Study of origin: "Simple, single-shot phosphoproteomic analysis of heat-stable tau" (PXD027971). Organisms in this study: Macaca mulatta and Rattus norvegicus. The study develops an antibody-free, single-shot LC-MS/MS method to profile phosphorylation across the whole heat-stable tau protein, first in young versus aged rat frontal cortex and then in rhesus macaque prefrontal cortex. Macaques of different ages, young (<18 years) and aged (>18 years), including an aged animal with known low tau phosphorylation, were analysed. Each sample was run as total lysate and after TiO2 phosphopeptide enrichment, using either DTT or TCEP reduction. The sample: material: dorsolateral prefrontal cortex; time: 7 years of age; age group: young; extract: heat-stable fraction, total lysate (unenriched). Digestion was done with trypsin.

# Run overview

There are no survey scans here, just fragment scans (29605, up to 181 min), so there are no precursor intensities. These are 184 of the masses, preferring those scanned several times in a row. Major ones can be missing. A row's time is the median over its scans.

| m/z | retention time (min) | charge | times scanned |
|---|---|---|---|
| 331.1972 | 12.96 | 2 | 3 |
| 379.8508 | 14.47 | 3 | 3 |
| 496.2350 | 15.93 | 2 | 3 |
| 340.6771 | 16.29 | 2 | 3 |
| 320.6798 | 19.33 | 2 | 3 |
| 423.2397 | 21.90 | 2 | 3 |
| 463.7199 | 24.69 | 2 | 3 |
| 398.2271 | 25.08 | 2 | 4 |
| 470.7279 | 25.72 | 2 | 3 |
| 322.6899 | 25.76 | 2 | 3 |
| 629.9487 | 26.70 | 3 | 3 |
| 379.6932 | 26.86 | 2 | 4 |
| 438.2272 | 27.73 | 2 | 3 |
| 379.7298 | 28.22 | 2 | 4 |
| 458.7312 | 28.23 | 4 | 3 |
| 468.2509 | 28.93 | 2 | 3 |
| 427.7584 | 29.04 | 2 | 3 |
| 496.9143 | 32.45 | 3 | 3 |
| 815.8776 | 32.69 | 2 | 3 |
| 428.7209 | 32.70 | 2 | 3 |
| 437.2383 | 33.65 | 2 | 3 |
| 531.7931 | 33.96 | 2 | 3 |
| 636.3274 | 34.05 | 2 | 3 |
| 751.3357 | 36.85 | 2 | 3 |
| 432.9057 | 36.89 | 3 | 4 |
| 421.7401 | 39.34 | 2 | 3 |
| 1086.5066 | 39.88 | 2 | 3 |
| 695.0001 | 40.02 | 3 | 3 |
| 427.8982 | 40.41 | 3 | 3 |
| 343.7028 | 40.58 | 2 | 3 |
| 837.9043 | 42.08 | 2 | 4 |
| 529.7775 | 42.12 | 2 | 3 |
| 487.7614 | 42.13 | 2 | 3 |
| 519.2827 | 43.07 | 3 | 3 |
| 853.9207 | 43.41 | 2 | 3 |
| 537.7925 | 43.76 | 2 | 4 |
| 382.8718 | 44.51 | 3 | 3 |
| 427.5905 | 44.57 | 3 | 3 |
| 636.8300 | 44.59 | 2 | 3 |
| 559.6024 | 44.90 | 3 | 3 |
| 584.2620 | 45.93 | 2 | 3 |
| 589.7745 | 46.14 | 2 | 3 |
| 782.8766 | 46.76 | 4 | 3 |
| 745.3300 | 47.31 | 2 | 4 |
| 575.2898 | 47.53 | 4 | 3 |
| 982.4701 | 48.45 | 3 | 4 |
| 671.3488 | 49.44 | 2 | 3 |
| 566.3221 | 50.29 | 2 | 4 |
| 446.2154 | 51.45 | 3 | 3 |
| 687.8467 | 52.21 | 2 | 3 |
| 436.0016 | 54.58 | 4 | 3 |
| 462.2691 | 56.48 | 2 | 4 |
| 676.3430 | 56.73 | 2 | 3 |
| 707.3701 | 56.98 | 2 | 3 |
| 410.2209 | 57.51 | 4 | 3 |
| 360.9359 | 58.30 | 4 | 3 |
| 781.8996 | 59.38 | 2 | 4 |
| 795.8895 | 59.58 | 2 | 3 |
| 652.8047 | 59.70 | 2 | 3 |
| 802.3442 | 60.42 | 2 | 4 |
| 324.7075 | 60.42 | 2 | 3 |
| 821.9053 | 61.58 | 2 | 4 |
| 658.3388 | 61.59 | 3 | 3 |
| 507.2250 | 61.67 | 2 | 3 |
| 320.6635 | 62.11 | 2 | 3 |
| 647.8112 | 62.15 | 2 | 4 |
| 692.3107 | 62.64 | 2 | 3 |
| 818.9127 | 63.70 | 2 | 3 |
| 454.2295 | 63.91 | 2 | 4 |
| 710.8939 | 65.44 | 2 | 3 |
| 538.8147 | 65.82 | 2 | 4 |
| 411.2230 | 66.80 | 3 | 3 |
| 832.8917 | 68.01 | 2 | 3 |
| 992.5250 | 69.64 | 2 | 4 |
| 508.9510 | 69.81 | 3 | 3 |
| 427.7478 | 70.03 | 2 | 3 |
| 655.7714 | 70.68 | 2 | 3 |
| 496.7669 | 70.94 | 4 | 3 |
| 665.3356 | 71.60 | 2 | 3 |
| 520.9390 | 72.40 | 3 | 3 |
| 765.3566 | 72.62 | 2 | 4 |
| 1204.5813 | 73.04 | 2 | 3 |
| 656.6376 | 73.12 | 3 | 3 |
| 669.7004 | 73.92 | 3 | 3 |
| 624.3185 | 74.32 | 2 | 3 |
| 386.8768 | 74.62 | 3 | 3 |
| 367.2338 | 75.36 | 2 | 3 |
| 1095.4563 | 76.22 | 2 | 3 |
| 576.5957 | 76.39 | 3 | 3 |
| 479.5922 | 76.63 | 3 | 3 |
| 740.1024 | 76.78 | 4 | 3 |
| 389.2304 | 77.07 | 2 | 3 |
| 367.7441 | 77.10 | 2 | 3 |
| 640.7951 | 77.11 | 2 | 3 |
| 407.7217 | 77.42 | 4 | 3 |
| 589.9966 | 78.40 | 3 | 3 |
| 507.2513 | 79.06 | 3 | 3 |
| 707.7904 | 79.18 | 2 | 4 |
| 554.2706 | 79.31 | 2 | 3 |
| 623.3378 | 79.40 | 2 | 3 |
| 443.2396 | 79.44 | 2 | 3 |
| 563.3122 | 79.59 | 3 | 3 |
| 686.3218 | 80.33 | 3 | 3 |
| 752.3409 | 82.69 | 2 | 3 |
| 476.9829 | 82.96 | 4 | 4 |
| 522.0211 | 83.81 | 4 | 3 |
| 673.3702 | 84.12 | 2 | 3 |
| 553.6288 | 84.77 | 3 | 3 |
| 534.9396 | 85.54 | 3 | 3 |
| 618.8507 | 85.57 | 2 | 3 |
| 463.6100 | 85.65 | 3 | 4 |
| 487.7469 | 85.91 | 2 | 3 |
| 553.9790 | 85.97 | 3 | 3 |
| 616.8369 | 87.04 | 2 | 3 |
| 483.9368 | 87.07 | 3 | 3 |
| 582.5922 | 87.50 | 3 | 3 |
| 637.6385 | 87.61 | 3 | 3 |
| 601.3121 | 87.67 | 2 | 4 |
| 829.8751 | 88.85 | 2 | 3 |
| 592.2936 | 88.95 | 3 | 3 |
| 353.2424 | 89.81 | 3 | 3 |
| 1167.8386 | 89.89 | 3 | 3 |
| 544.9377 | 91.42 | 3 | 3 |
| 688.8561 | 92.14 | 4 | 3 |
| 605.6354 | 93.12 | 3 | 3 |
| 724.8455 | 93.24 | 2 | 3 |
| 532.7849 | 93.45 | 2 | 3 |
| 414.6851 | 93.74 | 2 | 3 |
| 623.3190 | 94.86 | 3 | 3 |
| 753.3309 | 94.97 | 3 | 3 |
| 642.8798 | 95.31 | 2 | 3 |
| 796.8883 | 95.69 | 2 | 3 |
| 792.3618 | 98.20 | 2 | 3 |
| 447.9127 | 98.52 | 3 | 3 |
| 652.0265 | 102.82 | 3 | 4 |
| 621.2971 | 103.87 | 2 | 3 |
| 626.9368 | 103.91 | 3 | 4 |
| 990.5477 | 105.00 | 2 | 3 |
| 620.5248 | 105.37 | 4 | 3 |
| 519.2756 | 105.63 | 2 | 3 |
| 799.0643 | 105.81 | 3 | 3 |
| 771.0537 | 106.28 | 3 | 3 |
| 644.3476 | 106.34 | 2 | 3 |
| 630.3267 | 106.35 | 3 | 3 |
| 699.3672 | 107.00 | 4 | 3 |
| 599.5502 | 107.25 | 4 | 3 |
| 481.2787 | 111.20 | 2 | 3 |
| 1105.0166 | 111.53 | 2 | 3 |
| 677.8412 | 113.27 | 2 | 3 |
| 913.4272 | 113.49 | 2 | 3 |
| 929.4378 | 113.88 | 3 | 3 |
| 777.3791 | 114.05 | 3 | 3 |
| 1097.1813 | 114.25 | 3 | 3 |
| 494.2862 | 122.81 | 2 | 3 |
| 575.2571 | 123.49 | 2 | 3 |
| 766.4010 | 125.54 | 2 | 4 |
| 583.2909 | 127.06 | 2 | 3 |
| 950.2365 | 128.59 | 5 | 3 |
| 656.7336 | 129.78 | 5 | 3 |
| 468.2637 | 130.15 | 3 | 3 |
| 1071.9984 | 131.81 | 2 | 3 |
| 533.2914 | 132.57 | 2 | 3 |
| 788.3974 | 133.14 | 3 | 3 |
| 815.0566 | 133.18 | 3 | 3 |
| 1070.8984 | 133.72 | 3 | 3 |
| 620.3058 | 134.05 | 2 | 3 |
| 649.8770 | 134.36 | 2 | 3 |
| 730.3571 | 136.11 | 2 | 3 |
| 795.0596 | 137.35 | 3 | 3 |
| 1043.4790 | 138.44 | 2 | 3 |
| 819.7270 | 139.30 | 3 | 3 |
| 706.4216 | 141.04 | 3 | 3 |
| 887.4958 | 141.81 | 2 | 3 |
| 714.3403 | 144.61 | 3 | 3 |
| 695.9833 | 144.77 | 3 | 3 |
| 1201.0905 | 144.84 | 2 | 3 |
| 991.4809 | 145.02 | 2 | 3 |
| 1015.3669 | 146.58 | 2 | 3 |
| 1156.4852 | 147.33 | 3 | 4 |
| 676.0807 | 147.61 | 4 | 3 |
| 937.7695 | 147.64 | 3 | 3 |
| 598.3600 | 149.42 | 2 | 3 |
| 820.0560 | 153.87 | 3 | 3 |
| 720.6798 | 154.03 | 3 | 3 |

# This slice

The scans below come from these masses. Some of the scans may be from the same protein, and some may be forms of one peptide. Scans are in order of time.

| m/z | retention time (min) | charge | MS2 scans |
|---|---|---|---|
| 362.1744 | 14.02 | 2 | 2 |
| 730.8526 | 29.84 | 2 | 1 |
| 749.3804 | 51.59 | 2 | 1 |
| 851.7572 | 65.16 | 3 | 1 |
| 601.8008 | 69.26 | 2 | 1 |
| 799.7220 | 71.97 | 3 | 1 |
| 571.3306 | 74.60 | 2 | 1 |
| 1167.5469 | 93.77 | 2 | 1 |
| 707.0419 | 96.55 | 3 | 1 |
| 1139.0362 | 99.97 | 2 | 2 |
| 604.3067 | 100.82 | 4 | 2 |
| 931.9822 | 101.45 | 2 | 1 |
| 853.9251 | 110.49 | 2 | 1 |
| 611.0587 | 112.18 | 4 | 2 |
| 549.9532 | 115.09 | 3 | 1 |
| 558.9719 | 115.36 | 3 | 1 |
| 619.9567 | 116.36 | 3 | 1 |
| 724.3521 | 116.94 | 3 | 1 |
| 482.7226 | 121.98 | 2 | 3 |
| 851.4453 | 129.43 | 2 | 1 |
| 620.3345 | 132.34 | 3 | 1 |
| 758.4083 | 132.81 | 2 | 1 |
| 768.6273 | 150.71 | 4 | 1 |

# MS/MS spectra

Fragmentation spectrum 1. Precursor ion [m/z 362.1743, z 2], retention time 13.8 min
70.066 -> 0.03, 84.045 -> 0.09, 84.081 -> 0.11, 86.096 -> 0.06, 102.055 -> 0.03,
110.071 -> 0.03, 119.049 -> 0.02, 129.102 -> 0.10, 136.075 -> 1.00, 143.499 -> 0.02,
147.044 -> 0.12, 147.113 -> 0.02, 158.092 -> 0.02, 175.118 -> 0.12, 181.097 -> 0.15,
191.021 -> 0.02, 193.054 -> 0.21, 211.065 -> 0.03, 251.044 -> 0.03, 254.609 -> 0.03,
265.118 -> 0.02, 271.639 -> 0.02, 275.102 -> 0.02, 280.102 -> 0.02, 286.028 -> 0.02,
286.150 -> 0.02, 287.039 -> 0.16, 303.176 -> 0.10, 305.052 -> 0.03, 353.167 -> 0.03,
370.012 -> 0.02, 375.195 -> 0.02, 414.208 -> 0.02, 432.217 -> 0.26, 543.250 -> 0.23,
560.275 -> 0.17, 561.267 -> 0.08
Fragment ions:
mz,ion
175.118,y(1) +R
303.176,y(3) +GA
432.217,y(4) +E
158.092,y(1)-17
286.150,y(3)-17
414.208,y(4)-18
561.267,y(5)-18
353.167,prec-18(2+)
84.045,E-18 immonium
102.055,E immonium
Proposed peptide: GSFEGAR
Match probability: 0.65
Protein: C-type mannose receptor 2 (Mrc2, Q4TU93, Rattus norvegicus), if the peptide is right

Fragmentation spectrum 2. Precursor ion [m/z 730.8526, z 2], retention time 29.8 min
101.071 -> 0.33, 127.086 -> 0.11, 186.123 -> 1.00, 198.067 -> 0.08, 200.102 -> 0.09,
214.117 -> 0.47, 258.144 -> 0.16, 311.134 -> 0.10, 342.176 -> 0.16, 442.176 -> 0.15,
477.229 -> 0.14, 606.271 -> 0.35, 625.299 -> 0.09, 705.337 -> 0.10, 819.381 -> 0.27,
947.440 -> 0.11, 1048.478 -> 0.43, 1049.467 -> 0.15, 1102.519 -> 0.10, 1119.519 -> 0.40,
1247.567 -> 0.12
Fragment ions:
mz,ion
477.229,y(4)
606.271,y(5) +E
705.337,y(6) +V
819.381,y(7) +N
947.440,y(8) +Q
1048.478,y(9) +T
1119.519,y(10) +A
1247.567,y(11) +Q
214.117,b(2) +NV
342.176,b(3) +Q
258.144,y(2)-17
625.299,b(6)-17
186.123,a(2)
200.102,internal QA
101.071,Q immonium
Proposed peptide: NVQATQNVESDQK
Match probability: 0.99
Protein: Protein phosphatase 1 regulatory subunit 17 (PPP1R17, G7MLJ2)

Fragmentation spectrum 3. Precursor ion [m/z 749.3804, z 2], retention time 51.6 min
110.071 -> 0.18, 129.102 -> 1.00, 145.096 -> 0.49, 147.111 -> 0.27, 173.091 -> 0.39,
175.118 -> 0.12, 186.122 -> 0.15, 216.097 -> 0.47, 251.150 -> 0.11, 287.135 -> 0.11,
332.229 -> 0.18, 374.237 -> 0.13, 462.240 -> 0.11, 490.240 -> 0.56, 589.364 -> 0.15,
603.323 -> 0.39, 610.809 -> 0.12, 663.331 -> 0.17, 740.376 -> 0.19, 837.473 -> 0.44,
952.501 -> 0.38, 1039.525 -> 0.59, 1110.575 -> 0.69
Fragment ions:
mz,ion
147.111,y(1) +K
332.229,y(3) +GK
589.364,y(6) +SGI
837.473,y(8) +TF
952.501,y(9) +D
1039.525,y(10) +S
1110.575,y(11) +A
663.331,y(13)(2+) +SQ
173.091,b(2) +TA
129.102,y(1)-18
610.809,y(12)-18(2+)
145.096,a(2)
740.376,prec-18(2+)
186.122,internal GK
216.097,internal SQ
287.135,internal ASQ
Proposed peptide: TASQASDTFSGIGKK
Match probability: 0.99
Protein: Adipose specific 2 (C10orf116, F7H4Y0)

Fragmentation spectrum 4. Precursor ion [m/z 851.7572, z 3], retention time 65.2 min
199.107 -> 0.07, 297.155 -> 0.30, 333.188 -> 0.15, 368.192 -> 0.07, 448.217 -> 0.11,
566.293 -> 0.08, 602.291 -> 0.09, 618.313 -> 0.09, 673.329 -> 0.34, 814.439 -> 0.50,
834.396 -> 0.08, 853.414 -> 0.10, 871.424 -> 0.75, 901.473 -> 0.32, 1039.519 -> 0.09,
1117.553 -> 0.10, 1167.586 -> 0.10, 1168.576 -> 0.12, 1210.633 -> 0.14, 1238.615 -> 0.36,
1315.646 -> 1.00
Fragment ions:
mz,ion
333.188,y(3) +ASR
448.217,y(4) +D
618.313,y(6) +AV
814.439,y(8) +PV
901.473,y(9) +S
1117.553,y(11) +SE
1315.646,y(13) +PT
602.291,b(6)
673.329,b(7) +A
871.424,b(9) +PT
1039.519,b(11) +PA
1167.586,b(12) +Q
1238.615,b(13) +A
853.414,b(9)-18
199.107,internal PT
297.155,internal PAQ
368.192,internal PAQA
566.293,internal PTPAQA
Proposed peptide: RDAATSAPTPAQAPTSESPVAVDASR
Match probability: 0.90
Protein: Sulfhydryl oxidase (GFER, A0A5F8AKU0)

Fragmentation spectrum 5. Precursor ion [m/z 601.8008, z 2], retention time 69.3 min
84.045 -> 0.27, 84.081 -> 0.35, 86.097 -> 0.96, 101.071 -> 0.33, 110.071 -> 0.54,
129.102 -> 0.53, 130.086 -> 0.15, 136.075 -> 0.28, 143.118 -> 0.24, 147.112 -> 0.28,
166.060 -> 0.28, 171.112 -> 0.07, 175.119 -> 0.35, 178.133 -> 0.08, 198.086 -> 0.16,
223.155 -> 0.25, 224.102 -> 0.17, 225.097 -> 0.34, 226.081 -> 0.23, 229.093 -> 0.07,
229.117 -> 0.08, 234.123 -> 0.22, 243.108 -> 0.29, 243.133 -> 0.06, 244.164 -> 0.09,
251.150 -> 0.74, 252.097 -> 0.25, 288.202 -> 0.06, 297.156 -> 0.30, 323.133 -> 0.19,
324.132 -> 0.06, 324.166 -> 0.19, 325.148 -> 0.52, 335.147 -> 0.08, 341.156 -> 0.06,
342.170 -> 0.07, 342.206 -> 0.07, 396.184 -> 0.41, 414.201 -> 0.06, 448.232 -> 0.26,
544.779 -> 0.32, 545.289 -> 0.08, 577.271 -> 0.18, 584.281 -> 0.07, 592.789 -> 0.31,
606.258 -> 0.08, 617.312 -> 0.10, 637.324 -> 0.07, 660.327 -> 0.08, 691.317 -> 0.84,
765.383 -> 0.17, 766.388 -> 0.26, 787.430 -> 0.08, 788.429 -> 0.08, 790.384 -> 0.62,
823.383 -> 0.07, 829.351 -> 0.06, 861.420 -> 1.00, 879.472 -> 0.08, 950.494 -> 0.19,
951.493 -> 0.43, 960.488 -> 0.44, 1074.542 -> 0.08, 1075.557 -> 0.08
Fragment ions:
mz,ion
175.119,y(1) +R
335.147,y(3) +CG
448.232,y(4) +L
577.271,y(5) +E
691.317,y(6) +N
790.384,y(7) +V
861.420,y(8) +A
960.488,y(9) +V
1074.542,y(10) +N
243.108,b(2) +QN
342.170,b(3) +V
225.097,b(2)-18
226.081,b(2)-17
324.166,b(3)-18
325.148,b(3)-17
396.184,b(4)-17
101.071,a(1)
592.789,prec-18(2+)
143.118,internal VA-28
171.112,internal VA
243.133,internal EL
84.045,E-18 immonium
86.097,L/I immonium
Proposed peptide: QNVAVNELCGR
Match probability: 0.99
Protein: Zyxin (ZYX, H9ZDD0)

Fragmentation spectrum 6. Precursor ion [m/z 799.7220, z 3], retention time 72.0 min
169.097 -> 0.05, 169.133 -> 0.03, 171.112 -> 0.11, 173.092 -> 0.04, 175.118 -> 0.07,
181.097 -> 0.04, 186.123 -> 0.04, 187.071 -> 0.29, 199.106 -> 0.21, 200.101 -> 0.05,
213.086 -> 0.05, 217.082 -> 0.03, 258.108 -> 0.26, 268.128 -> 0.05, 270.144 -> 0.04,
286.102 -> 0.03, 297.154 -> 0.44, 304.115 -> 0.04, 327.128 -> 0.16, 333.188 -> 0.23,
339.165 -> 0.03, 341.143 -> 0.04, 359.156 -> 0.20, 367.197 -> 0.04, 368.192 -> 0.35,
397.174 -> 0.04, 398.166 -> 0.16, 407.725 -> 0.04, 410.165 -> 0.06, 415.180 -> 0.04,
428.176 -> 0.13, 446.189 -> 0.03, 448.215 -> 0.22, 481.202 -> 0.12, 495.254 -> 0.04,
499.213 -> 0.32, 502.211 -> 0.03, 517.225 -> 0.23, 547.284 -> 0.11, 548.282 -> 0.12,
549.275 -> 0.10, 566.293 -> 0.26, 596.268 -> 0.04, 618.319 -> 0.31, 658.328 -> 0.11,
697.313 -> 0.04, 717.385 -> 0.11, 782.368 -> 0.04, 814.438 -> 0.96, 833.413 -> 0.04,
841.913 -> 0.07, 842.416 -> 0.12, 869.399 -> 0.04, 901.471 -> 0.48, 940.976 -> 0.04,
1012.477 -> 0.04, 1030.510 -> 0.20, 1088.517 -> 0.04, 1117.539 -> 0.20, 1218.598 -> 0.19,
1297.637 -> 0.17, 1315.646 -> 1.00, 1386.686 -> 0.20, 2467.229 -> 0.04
Compared with scan 4, the neutral mass is about 156.11 Da lighter. Shared peaks include scan 4's y(3), y(4), y(6), y(8), y(9), y(11) and y(13). Shifted by that mass: scan 4's b(6) to 446.189 (b(5) here), b(7) to 517.225 (b(6) here).
Fragment ions:
mz,ion
175.118,y(1) +R
333.188,y(3) +AS
448.215,y(4) +D
547.284,y(5) +V
618.319,y(6) +A
717.385,y(7) +V
814.438,y(8) +P
407.725,y(8)(2+)
901.471,y(9) +S
1030.510,y(10) +E
1117.539,y(11) +S
1218.598,y(12) +T
1315.646,y(13) +P
658.328,y(13)(2+)
1386.686,y(14) +A
841.913,y(17)(2+) +PAQ
940.976,y(19)(2+) +PT
187.071,b(2) +DA
258.108,b(3) +A
359.156,b(4) +T
446.189,b(5) +S
517.225,b(6) +A
1297.637,y(13)-18
833.413,y(17)-17(2+)
341.143,b(4)-18
428.176,b(5)-18
499.213,b(6)-18
596.268,b(7)-18
697.313,b(8)-18
169.097,internal AP
171.112,internal VA
173.092,internal AT
181.097,internal PT-18
199.106,internal PT
200.101,internal AQ
217.082,internal SE
270.144,internal APT
286.102,internal SES-18
297.154,internal PAQ
304.115,internal SES
367.197,internal APTP
368.192,internal PAQA
415.180,internal PTSE
495.254,internal PTPAQ
502.211,internal PTSES
566.293,internal PTPAQA
842.416,y(17)(2+) isotope
Proposed peptide: DAATSAPTPAQAPTSESPVAVDASR
Match probability: 0.99
Protein: Sulfhydryl oxidase (GFER, A0A5F8AKU0)

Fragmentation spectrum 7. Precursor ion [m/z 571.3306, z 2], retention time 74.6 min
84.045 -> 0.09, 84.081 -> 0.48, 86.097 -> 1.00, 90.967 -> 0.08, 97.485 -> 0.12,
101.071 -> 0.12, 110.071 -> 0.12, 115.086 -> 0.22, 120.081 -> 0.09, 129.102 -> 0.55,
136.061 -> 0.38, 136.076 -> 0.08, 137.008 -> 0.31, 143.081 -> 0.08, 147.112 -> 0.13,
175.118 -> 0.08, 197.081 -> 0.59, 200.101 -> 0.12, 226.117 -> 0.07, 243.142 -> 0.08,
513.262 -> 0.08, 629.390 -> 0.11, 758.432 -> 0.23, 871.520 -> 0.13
Fragment ions:
mz,ion
147.112,y(1) +K
629.390,y(6)
758.432,y(7) +E
871.520,y(8) +L
143.081,b(2) +AA
200.101,b(3) +G
513.262,b(6) +ALE
129.102,y(1)-18
115.086,a(2)
84.045,E-18 immonium
84.081,K-17 immonium
86.097,L/I immonium
101.071,Q immonium
Proposed peptide: AAGALEAQALVK
Match probability: 0.99
Protein: Transmembrane p24 trafficking protein family member 8 (TMED8, A0A5F7ZEH2)

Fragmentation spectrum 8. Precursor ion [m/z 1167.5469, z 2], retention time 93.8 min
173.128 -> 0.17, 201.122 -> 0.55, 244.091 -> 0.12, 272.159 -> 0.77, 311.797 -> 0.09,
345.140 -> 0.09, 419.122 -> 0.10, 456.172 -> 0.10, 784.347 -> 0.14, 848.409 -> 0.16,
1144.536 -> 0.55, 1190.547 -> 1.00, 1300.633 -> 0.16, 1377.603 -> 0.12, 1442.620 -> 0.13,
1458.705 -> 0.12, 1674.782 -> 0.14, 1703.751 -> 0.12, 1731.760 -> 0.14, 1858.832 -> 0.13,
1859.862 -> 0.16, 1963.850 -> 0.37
Fragment ions:
mz,ion
1144.536,y(11)
1300.633,y(12) +R
1458.705,y(14) +SA
1674.782,y(16) +ES
1963.850,y(18) +C[Carbamidomethyl]E
201.122,b(2) +SL
272.159,b(3) +A
1190.547,b(11)
1858.832,b(18)
173.128,a(2)
244.091,internal QD
345.140,internal DQT
419.122,internal C[Carbamidomethyl]EE
Proposed peptide: SLAVC[Carbamidomethyl]EESSARPGGESLQDQTL
Match probability: 0.90
Protein: a variant or close relative of cAMP regulated phosphoprotein 21 (ARPP21, F7DCJ5)

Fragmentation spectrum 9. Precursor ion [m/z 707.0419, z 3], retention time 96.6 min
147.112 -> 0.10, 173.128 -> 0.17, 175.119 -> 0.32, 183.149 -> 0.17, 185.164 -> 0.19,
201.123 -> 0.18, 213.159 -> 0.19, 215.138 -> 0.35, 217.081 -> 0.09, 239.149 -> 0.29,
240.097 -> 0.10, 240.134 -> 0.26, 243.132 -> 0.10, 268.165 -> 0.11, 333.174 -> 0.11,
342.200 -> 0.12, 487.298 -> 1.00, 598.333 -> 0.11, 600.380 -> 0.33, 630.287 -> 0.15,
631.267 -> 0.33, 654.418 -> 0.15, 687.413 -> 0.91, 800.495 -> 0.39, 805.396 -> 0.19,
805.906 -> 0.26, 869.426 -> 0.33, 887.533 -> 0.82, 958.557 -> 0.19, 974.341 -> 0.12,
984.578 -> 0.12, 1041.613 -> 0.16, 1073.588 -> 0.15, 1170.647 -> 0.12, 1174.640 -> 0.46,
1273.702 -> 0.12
Fragment ions:
mz,ion
175.119,y(1) +R
487.298,y(4) +PSK
600.380,y(5) +L
687.413,y(6) +S
800.495,y(7) +L
887.533,y(8) +S
958.557,y(9) +A
1073.588,y(10) +D
1174.640,y(11) +T
1273.702,y(12) +V
239.149,b(2)-18
240.134,b(2)-17
630.287,b(5)-18
631.267,b(5)-17
173.128,internal TV-28
201.123,internal TV
217.081,internal TD
Proposed peptide: QKEFDPTVTDASLSLPSKR
Match probability: 0.99
Protein: Caldesmon 1 (CALD1, F7H4L5)

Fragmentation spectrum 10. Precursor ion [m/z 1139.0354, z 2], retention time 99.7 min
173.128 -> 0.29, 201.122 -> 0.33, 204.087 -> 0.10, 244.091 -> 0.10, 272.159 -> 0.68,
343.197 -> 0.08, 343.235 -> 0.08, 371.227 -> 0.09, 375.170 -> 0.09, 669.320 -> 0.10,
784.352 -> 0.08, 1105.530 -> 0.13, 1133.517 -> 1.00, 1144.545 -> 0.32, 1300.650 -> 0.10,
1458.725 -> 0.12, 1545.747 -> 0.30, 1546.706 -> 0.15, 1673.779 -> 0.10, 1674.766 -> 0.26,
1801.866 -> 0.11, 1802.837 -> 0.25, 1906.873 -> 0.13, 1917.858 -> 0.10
Compared with scan 8, the neutral mass is about 57.02 Da lighter. Recurring here: scan 8's b(2), b(3), y(11), y(12), y(14) and y(16). Shifted by that mass: that scan's b(11) to 1133.517.
Fragment ions:
mz,ion
1144.545,y(11)
1300.650,y(12) +R
1458.725,y(14) +SA
1545.747,y(15) +S
1674.766,y(16) +E
1906.873,y(18) +CE
201.122,b(2) +SL
272.159,b(3) +A
371.227,b(4) +V
1133.517,b(11)
1673.779,b(17)
1801.866,b(18) +Q
343.197,y(3)-18
173.128,a(2)
343.235,a(4)
1105.530,a(11)
244.091,internal QD
Proposed peptide: SLAVCEESSARPGGESLQDQTL
Match probability: 0.90
Protein: a variant or close relative of cAMP regulated phosphoprotein 21 (ARPP21, F7DCJ5)

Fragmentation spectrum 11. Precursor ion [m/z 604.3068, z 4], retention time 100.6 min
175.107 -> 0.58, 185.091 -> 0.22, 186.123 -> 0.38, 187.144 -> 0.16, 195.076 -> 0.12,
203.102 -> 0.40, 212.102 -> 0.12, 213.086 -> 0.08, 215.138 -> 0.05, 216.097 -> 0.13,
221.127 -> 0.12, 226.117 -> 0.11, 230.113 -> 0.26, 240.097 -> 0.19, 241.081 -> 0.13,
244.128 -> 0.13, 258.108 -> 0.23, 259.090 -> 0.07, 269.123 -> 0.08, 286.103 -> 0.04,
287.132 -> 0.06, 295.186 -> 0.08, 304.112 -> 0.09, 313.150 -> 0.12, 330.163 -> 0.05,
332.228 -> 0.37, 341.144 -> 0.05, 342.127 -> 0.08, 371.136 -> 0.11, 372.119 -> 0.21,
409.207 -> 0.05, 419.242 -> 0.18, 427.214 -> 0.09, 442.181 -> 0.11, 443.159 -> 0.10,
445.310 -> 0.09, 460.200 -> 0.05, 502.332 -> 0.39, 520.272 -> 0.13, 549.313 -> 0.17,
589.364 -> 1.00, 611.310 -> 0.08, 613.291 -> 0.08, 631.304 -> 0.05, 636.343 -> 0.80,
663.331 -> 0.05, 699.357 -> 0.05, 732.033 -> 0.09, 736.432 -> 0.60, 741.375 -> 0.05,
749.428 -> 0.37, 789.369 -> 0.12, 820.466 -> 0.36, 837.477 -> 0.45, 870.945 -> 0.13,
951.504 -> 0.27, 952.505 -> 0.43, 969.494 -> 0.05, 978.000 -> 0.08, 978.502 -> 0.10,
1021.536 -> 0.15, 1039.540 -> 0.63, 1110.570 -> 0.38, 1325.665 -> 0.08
Compared with scan 3, this peptide measures about 916.45 Da heavier. The peaks in common include scan 3's y(3), y(6), y(8), y(9), y(10), y(11) and y(13)(2+).
Fragment ions:
mz,ion
332.228,y(3) +GKK
445.310,y(4) +I
502.332,y(5) +G
589.364,y(6) +S
295.186,y(6)(2+)
736.432,y(7) +F
837.477,y(8) +T
419.242,y(8)(2+)
952.505,y(9) +D
1039.540,y(10) +S
520.272,y(10)(2+)
1110.570,y(11) +A
1325.665,y(13) +SQ
663.331,y(13)(2+)
870.945,y(17)(2+)
978.000,y(19)(2+) +TI
203.102,b(2) +TT
460.200,b(4) +QE
611.310,y(12)-17(2+)
969.494,y(19)-17(2+)
185.091,b(2)-18
313.150,b(3)-18
175.107,a(2)
186.123,internal GK
187.144,internal TI-28
212.102,internal TQ-18
215.138,internal TI
216.097,internal SQ
230.113,internal TQ
240.097,internal QE-18
244.128,internal DK
258.108,internal QE
269.123,internal ASQ-18
286.103,internal SDT-18
287.132,internal ASQ
304.112,internal SDT
330.163,internal TID
978.502,y(19)(2+) isotope
Proposed peptide: TTQETIDKTASQASDTFSGIGKK
Match probability: 0.99
Protein: Adipose specific 2 (C10orf116, F7H4Y0)

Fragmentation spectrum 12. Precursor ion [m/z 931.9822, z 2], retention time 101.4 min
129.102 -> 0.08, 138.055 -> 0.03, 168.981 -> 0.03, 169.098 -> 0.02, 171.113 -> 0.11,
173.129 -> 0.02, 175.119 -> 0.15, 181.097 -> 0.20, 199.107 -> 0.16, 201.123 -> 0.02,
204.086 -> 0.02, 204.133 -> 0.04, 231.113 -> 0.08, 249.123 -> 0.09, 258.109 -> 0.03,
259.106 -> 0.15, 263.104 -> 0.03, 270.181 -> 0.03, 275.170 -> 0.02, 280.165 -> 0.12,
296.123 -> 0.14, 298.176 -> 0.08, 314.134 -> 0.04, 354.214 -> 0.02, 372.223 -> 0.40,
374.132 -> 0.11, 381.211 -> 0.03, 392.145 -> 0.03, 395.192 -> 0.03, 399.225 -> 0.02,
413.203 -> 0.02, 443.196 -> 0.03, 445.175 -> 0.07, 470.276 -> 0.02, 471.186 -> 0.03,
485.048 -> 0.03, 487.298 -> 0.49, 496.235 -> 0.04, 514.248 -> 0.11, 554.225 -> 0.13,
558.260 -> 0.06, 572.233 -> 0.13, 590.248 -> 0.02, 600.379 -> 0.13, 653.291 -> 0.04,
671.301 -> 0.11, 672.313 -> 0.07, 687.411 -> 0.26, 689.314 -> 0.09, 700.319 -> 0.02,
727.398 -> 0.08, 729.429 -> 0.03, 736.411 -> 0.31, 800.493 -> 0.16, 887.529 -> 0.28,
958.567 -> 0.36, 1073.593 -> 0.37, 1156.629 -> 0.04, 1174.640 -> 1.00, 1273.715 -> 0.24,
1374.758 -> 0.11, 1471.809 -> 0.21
Against scan 9, this peptide measures about 256.15 Da lighter. Shared peaks include that scan's y(5), y(6), y(7), y(8), y(9), y(10), y(11) and y(12).
Fragment ions:
mz,ion
175.119,y(1) +R
487.298,y(4) +PSK
600.379,y(5) +L
687.411,y(6) +S
800.493,y(7) +L
887.529,y(8) +S
958.567,y(9) +A
1073.593,y(10) +D
1174.640,y(11) +T
1273.715,y(12) +V
1374.758,y(13) +T
1471.809,y(14) +P
736.411,y(14)(2+)
392.145,b(3) +EFD
590.248,b(5) +PT
689.314,b(6) +V
470.276,y(4)-17
1156.629,y(11)-18
727.398,y(14)-18(2+)
259.106,b(2)-18
374.132,b(3)-18
471.186,b(4)-18
572.233,b(5)-18
671.301,b(6)-18
249.123,a(2)
171.113,internal PT-28
173.129,internal TV-28
181.097,internal PT-18
199.107,internal PT
201.123,internal TV
263.104,internal FD
280.165,internal PTV-18
296.123,internal DPT-18
298.176,internal PTV
314.134,internal DPT
399.225,internal PTVT
413.203,internal DPTV
514.248,internal PTVTD
Proposed peptide: EFDPTVTDASLSLPSKR
Match probability: 0.99
Protein: Caldesmon 1 (CALD1, F7H4L5)

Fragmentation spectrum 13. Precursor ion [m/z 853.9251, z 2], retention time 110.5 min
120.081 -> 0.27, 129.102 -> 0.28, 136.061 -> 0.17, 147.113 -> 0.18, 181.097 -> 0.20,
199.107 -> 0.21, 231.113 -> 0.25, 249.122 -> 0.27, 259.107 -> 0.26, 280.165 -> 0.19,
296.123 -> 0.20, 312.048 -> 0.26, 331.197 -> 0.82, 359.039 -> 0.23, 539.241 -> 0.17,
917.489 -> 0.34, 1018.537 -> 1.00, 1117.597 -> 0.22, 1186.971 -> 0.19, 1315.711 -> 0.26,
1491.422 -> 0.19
Against scan 12, the neutral mass is about 156.11 Da lighter. Shifted by that mass: that scan's y(10) to 917.489 (y(9) here), y(11) to 1018.537 (y(10) here), y(12) to 1117.597 (y(11) here), y(14) to 1315.711 (y(13) here).
Fragment ions:
mz,ion
147.113,y(1) +K
331.197,y(3) +PS
917.489,y(9)
1018.537,y(10) +T
1117.597,y(11) +V
1315.711,y(13) +PT
129.102,y(1)-18
259.107,b(2)-18
249.122,a(2)
181.097,internal PT-18
199.107,internal PT
120.081,F immonium
Proposed peptide: EFDPTVTDASLSLPSK
Match probability: 0.90
Protein: Caldesmon 1 (CALD1, F7H4L5)

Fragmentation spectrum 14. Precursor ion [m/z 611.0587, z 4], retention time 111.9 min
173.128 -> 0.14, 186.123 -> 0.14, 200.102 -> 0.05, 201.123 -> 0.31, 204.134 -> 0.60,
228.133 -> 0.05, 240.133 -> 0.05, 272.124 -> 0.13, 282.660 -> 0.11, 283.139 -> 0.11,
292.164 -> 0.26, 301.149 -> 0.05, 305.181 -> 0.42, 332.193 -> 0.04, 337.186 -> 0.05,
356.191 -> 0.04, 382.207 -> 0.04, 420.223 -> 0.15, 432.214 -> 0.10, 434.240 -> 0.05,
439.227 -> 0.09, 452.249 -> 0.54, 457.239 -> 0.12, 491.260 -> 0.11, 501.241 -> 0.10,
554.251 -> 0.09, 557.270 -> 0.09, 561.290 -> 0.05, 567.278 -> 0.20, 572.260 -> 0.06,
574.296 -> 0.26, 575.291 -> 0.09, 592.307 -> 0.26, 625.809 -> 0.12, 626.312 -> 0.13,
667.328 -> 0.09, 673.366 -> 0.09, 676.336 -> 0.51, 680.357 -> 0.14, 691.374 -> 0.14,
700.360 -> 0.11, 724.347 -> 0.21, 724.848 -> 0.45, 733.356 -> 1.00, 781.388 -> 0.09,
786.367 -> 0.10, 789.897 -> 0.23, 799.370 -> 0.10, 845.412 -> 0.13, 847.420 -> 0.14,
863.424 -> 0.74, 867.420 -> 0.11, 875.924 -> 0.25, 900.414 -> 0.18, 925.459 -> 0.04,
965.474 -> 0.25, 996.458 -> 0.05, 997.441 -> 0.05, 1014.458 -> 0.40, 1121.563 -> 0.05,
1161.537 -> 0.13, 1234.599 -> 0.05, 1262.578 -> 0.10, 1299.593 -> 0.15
Fragment ions:
mz,ion
204.134,y(2) +GK
305.181,y(3) +T
452.249,y(4) +F
567.278,y(5) +D
680.357,y(6) +L
965.474,y(9) +PGM
1121.563,y(10) +R
561.290,y(10)(2+)
625.809,y(11)(2+) +E
676.336,y(12)(2+) +T
733.356,y(13)(2+) +N
789.897,y(14)(2+) +I
875.924,y(16)(2+) +GD
925.459,y(17)(2+) +V
292.164,b(2) +YK
420.223,b(3) +Q
491.260,b(4) +A
592.307,b(5) +T
691.374,b(6) +V
863.424,b(8) +GD
432.214,b(8)(2+)
186.123,y(2)-18
434.240,y(4)-18
667.328,y(12)-18(2+)
724.347,y(13)-18(2+)
724.848,y(13)-17(2+)
781.388,y(14)-17(2+)
574.296,b(5)-18
673.366,b(6)-18
337.186,b(6)-18(2+)
845.412,b(8)-18
173.128,internal TV-28
200.102,internal QA
201.123,internal TV
228.133,internal IN
272.124,internal VGD
283.139,internal QAT-18
301.149,internal QAT
501.241,internal NTER
626.312,y(11)(2+) isotope
Proposed peptide: YKQATVGDINTERPGMLDFTGK
Match probability: 0.99
Protein: Acyl-CoA-binding protein (DBI, A0A1D5QGH2)

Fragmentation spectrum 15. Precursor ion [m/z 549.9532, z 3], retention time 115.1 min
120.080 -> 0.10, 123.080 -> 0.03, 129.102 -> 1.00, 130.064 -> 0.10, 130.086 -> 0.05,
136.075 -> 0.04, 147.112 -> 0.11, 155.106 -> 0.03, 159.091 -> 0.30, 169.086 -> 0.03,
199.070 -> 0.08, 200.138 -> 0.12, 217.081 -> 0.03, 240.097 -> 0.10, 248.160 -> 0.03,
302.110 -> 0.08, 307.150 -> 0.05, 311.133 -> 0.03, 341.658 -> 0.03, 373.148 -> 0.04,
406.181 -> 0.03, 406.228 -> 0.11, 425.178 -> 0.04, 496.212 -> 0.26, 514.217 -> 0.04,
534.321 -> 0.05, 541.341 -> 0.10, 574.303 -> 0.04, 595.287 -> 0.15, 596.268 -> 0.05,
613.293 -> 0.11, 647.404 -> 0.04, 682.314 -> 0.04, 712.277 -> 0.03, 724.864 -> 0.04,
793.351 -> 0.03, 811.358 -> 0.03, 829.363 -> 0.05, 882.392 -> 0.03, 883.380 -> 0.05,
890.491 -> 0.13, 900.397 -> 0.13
Fragment ions:
mz,ion
147.112,y(1) +K
248.160,y(2) +T
406.228,y(4) +GT
534.321,y(5) +K
647.404,y(6) +L
890.491,y(8) +NE
574.303,y(10)(2+) +AW
724.864,y(12)(2+) +WD
200.138,b(2) +AK
129.102,y(1)-18
130.086,y(1)-17
373.148,internal WDA
159.091,W immonium
Proposed peptide: AKWDAWNELKGTTK
Match probability: 0.99
Protein: Acyl-CoA-binding protein (DBI, A0A1D5QGH2)

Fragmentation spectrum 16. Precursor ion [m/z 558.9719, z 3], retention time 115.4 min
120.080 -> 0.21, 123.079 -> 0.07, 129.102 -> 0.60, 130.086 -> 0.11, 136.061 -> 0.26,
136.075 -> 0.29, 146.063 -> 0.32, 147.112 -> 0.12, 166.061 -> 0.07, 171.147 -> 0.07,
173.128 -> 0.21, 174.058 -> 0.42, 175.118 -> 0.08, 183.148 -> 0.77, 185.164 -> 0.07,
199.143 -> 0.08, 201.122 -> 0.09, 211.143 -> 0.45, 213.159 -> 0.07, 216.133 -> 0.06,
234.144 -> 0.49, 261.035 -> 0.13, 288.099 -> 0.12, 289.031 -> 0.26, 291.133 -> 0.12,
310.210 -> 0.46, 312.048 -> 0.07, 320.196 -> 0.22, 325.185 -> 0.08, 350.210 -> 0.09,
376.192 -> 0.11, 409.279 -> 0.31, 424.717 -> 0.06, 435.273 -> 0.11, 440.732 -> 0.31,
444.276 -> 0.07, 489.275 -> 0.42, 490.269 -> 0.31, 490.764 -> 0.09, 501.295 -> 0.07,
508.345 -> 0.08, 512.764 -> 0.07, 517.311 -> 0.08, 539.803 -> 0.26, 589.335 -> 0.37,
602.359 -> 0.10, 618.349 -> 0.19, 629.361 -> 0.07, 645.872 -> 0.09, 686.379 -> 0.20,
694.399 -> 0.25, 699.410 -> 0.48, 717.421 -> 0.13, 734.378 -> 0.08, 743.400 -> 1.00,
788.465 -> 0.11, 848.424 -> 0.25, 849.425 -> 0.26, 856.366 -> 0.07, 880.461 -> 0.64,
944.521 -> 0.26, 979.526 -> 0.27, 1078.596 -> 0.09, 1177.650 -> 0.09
Fragment ions:
mz,ion
147.112,y(1) +K
234.144,y(2) +S
444.276,y(4) +PI
501.295,y(5) +G
629.361,y(7) +GA
686.379,y(8) +G
743.400,y(9) +G
880.461,y(10) +H
440.732,y(10)(2+)
979.526,y(11) +V
490.269,y(11)(2+)
1078.596,y(12) +V
539.803,y(12)(2+)
1177.650,y(13) +V
589.335,y(13)(2+)
645.872,y(14)(2+) +I
694.399,y(15)(2+) +P
174.058,b(1) +[Acetyl]-M
288.099,b(2) +N
129.102,y(1)-18
130.086,y(1)-17
216.133,y(2)-18
146.063,a(1)
171.147,internal VV-28
173.128,internal IS-28
183.148,internal PI-28
185.164,internal IV-28
199.143,internal VV
201.122,internal IS
211.143,internal PI
213.159,internal IV
310.210,internal PIV
325.185,internal NPI
409.279,internal PIVV
508.345,internal PIVVV
Proposed peptide: [Acetyl]-MNPIVVVHGGGAGPISK
Match probability: 0.99
Protein: Isoaspartyl peptidase/L-asparaginase (ASRGL1, F6SYY2)

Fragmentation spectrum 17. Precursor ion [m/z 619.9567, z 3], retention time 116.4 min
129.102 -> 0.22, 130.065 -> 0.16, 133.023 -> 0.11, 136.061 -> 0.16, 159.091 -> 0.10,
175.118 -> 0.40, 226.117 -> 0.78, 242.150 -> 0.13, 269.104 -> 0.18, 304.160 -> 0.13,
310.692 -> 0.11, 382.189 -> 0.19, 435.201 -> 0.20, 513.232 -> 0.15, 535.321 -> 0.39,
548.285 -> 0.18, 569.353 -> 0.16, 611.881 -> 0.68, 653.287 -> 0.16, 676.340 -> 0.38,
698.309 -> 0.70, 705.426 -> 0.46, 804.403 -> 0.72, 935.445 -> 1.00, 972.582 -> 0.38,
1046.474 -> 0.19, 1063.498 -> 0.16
Fragment ions:
mz,ion
175.118,y(1) +R
304.160,y(2) +E
435.201,y(3) +M
548.285,y(4) +L
676.340,y(5) +Q
804.403,y(6) +Q
935.445,y(7) +M
1063.498,y(8) +Q
269.104,b(2) +HM
382.189,b(3) +I
513.232,b(4) +M
698.309,b(6) +AN
1046.474,y(8)-17
226.117,internal PQ
242.150,internal QL
Proposed peptide: HMIMANPQMQQLMER
Match probability: 0.99
Protein: Ubiquilin-4 (UBQLN4, F6R260)

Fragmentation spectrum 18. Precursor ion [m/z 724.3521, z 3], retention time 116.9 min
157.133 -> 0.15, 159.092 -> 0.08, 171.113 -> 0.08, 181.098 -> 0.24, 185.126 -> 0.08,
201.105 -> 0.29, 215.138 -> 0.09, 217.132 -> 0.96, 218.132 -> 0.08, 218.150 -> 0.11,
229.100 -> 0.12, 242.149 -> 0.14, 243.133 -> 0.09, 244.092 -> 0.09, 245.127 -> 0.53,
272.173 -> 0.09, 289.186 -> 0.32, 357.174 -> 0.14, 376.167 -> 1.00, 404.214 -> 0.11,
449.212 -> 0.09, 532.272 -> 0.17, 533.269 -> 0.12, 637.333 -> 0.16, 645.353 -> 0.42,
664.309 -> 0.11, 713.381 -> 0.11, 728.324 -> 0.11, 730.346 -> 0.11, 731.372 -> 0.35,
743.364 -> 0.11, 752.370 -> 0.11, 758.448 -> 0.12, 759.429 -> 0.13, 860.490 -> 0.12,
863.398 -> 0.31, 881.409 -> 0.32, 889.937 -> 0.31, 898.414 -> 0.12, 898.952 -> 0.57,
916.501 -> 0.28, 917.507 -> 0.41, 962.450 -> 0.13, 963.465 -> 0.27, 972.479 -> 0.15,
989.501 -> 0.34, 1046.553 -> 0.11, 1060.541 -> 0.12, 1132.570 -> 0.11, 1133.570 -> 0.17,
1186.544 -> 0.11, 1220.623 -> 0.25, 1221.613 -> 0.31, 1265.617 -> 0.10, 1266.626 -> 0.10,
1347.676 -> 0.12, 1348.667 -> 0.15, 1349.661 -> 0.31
Fragment ions: -
Proposed peptide: unassigned

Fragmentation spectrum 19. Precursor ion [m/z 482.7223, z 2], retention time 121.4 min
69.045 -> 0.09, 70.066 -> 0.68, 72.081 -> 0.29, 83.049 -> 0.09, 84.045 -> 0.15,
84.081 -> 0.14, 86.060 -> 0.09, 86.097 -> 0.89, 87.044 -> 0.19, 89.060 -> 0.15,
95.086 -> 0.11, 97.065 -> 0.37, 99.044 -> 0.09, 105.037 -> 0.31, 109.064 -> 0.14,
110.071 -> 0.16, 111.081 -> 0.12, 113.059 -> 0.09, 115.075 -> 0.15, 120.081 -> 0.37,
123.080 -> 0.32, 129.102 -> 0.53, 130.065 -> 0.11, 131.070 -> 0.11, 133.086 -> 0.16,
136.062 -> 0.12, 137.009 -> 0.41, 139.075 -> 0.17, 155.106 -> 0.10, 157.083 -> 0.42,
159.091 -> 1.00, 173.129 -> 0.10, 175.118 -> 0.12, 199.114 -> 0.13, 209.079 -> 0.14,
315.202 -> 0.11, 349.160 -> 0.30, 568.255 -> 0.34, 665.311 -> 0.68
Fragment ions: -
Proposed peptide: none found

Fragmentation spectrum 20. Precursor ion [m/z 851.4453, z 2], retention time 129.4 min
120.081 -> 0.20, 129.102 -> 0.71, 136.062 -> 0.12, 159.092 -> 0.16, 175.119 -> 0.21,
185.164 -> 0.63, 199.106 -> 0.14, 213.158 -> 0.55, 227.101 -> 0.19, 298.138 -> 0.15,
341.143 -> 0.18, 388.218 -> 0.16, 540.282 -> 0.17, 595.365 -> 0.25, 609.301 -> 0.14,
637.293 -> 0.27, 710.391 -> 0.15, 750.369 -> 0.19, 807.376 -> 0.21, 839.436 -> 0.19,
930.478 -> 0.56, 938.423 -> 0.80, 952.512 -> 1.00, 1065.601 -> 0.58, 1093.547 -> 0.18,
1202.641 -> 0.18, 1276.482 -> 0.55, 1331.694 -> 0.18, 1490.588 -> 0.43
Fragment ions:
mz,ion
175.119,y(1) +R
595.365,y(5)
710.391,y(6) +D
839.436,y(7) +E
952.512,y(8) +L
1065.601,y(9) +L
1202.641,y(10) +H
1331.694,y(11) +E
637.293,b(5)
750.369,b(6) +L
Proposed peptide: LEQEHLLEDIAHVR
Match probability: 0.99
Protein: Neurofilament heavy polypeptide (Nefh, P16884, Rattus norvegicus)

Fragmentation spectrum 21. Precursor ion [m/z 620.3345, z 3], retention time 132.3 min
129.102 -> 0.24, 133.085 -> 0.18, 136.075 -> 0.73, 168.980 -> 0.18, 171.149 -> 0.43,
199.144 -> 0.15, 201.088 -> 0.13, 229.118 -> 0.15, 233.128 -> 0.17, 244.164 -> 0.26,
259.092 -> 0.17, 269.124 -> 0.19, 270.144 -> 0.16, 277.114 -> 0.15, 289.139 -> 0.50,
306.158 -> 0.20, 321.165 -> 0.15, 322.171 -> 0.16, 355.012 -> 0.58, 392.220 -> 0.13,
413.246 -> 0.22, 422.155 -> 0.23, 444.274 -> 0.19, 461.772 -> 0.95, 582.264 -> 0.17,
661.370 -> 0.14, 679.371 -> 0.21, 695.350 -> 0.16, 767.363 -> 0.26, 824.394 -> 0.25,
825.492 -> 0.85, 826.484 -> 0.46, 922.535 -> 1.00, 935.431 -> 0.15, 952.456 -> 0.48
Fragment ions:
mz,ion
244.164,y(2) +PK
444.274,y(4) +SL
825.492,y(8)
413.246,y(8)(2+)
922.535,y(9) +P
461.772,y(9)(2+)
199.144,b(2) +VV
767.363,b(6)
129.102,y(1)-18
171.149,a(2)
229.118,internal VE
259.092,internal EE
269.124,internal PGN
422.155,internal EEY
136.075,Y immonium
Proposed peptide: VVEEYFVAPPGNISLPK
Match probability: 0.90
Protein: Glutamyl-tRNA(Gln) amidotransferase subunit C, mitochondrial (GATC, G7N5Y7)

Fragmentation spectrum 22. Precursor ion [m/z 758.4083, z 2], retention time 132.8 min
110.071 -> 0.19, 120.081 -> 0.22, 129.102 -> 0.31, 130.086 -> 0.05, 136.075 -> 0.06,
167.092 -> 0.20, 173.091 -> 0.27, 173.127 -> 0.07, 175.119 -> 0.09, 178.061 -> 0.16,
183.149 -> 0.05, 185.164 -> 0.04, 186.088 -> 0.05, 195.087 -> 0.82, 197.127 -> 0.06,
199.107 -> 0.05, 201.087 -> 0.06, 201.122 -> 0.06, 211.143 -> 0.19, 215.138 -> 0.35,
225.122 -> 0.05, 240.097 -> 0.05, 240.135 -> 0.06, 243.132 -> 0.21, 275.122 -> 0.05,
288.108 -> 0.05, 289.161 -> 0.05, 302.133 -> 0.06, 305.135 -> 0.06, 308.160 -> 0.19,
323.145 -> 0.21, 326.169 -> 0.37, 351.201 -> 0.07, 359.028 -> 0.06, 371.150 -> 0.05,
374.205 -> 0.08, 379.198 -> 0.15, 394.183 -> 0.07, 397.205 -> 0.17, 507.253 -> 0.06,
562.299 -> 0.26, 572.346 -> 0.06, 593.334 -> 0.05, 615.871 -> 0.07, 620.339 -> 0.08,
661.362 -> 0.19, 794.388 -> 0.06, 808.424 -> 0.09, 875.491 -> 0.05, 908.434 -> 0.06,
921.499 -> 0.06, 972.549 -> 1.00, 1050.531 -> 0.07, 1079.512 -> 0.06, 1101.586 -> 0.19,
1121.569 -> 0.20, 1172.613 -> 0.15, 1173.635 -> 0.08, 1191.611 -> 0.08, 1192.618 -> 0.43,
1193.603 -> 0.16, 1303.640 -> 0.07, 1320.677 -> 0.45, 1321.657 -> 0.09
Fragment ions:
mz,ion
562.299,y(5)
661.362,y(6) +V
875.491,y(8) +TI
972.549,y(9) +P
1101.586,y(10) +E
1172.613,y(11) +A
243.132,b(2) +EL
129.102,y(1)-18
130.086,y(1)-17
225.122,b(2)-18
326.169,b(3)-18
397.205,b(4)-18
215.138,a(2)
302.133,internal TAE
Proposed peptide: ELTAEPTIVAQLCK
Match probability: 0.99
Protein: Thiamine-triphosphatase (THTPA, A0A1D5QKN1)

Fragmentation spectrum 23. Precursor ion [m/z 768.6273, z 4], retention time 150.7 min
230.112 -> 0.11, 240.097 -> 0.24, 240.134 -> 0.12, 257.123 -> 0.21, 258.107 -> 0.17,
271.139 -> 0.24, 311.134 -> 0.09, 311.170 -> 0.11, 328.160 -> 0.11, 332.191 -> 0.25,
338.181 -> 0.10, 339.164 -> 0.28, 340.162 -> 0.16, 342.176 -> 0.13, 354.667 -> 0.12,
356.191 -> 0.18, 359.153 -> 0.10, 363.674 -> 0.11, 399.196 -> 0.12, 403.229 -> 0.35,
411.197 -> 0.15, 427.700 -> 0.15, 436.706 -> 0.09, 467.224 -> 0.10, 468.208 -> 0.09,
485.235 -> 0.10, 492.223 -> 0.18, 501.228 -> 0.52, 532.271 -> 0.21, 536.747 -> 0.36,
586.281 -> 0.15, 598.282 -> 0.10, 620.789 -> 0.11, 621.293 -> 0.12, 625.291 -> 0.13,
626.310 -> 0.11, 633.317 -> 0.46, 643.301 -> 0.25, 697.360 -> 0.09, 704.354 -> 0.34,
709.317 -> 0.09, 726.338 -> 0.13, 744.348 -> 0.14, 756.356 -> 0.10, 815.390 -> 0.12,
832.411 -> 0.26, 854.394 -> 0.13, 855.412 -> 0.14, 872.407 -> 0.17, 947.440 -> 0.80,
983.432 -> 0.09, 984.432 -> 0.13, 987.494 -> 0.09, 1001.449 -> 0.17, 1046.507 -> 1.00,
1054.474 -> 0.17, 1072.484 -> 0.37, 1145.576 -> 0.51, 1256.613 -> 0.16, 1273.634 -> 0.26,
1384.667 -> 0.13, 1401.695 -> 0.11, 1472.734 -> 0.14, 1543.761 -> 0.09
Fragment ions:
mz,ion
332.191,y(3) +GQK
403.229,y(4) +A
532.271,y(5) +E
633.317,y(6) +T
704.354,y(7) +A
832.411,y(8) +Q
947.440,y(9) +D
1046.507,y(10) +V
1145.576,y(11) +V
1273.634,y(12) +Q
1401.695,y(13) +Q
1472.734,y(14) +A
1543.761,y(15) +A
257.123,b(2) +QQ
356.191,b(3) +V
485.235,b(4) +E
643.301,b(6) +GT
744.348,b(7) +T
872.407,b(8) +Q
1001.449,b(9) +E
1072.484,b(10) +A
815.390,y(8)-17
1256.613,y(12)-17
1384.667,y(13)-17
240.097,b(2)-17
338.181,b(3)-18
339.164,b(3)-17
467.224,b(4)-18
468.208,b(4)-17
625.291,b(6)-18
726.338,b(7)-18
854.394,b(8)-18
983.432,b(9)-18
984.432,b(9)-17
1054.474,b(10)-18
230.112,internal TQ
258.107,internal QE
271.139,internal AAQ
328.160,internal AQQ
342.176,internal AAAQ
359.153,internal TQE
399.196,internal AAQQ
Proposed peptide: QQVEGTTQEAVSAAGAAAQQVVDQATEAGQK
Match probability: 0.99
Protein: a variant or close relative of Adipose specific 2 (C10orf116, F7H4Y0)

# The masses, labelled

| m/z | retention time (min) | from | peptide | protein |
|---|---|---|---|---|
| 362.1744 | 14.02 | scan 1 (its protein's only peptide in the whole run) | GSFEGAR (uncertain) | Mrc2, if the peptide is right (rests on one peptide) |
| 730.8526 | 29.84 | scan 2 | NVQATQNVESDQK | PPP1R17 |
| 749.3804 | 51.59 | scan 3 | TASQASDTFSGIGKK | C10orf116 |
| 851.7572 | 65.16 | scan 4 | RDAATSAPTPAQAPTSESPVAVDASR | GFER |
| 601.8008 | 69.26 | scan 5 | QNVAVNELCGR | ZYX |
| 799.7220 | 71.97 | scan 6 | DAATSAPTPAQAPTSESPVAVDASR | GFER |
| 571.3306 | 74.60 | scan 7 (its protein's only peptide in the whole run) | AAGALEAQALVK | TMED8 (rests on one peptide) |
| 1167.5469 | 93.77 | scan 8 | SLAVC[Carbamidomethyl]EESSARPGGESLQDQTL | a variant or close relative of ARPP21 |
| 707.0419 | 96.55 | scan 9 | QKEFDPTVTDASLSLPSKR | CALD1 |
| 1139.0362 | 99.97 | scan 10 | SLAVCEESSARPGGESLQDQTL | a variant or close relative of ARPP21 |
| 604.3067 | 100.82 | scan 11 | TTQETIDKTASQASDTFSGIGKK | C10orf116 |
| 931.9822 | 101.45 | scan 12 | EFDPTVTDASLSLPSKR | CALD1 |
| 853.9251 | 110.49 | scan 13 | EFDPTVTDASLSLPSK | CALD1 |
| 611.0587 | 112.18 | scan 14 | YKQATVGDINTERPGMLDFTGK | DBI |
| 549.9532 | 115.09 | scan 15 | AKWDAWNELKGTTK | DBI |
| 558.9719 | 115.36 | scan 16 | [Acetyl]-MNPIVVVHGGGAGPISK | ASRGL1 |
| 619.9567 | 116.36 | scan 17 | HMIMANPQMQQLMER | UBQLN4 |
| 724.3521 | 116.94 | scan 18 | unassigned | - |
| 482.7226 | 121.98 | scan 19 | unassigned | - |
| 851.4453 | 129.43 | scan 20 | LEQEHLLEDIAHVR | Nefh |
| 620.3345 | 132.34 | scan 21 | VVEEYFVAPPGNISLPK | GATC |
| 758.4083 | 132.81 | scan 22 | ELTAEPTIVAQLCK | THTPA |
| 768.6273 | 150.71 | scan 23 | QQVEGTTQEAVSAAGAAAQQVVDQATEAGQK | a variant or close relative of C10orf116 |

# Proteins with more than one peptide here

- Scans 3, 11 and 23: 3 peptides of Adipose specific 2 (C10orf116, F7H4Y0) or of its close relatives.
- Scans 4 and 6: 2 peptides of Sulfhydryl oxidase (GFER, A0A5F8AKU0). These scans cover residues 42-67 of its 205 residues.
- Scans 9, 12 and 13: 3 peptides of Caldesmon 1 (CALD1, F7H4L5). These scans cover residues 118-136 of its 807 residues.
- Scans 14 and 15: 2 peptides of Acyl-CoA-binding protein (DBI, A0A1D5QGH2). These scans cover residues 92-127 of its 147 residues.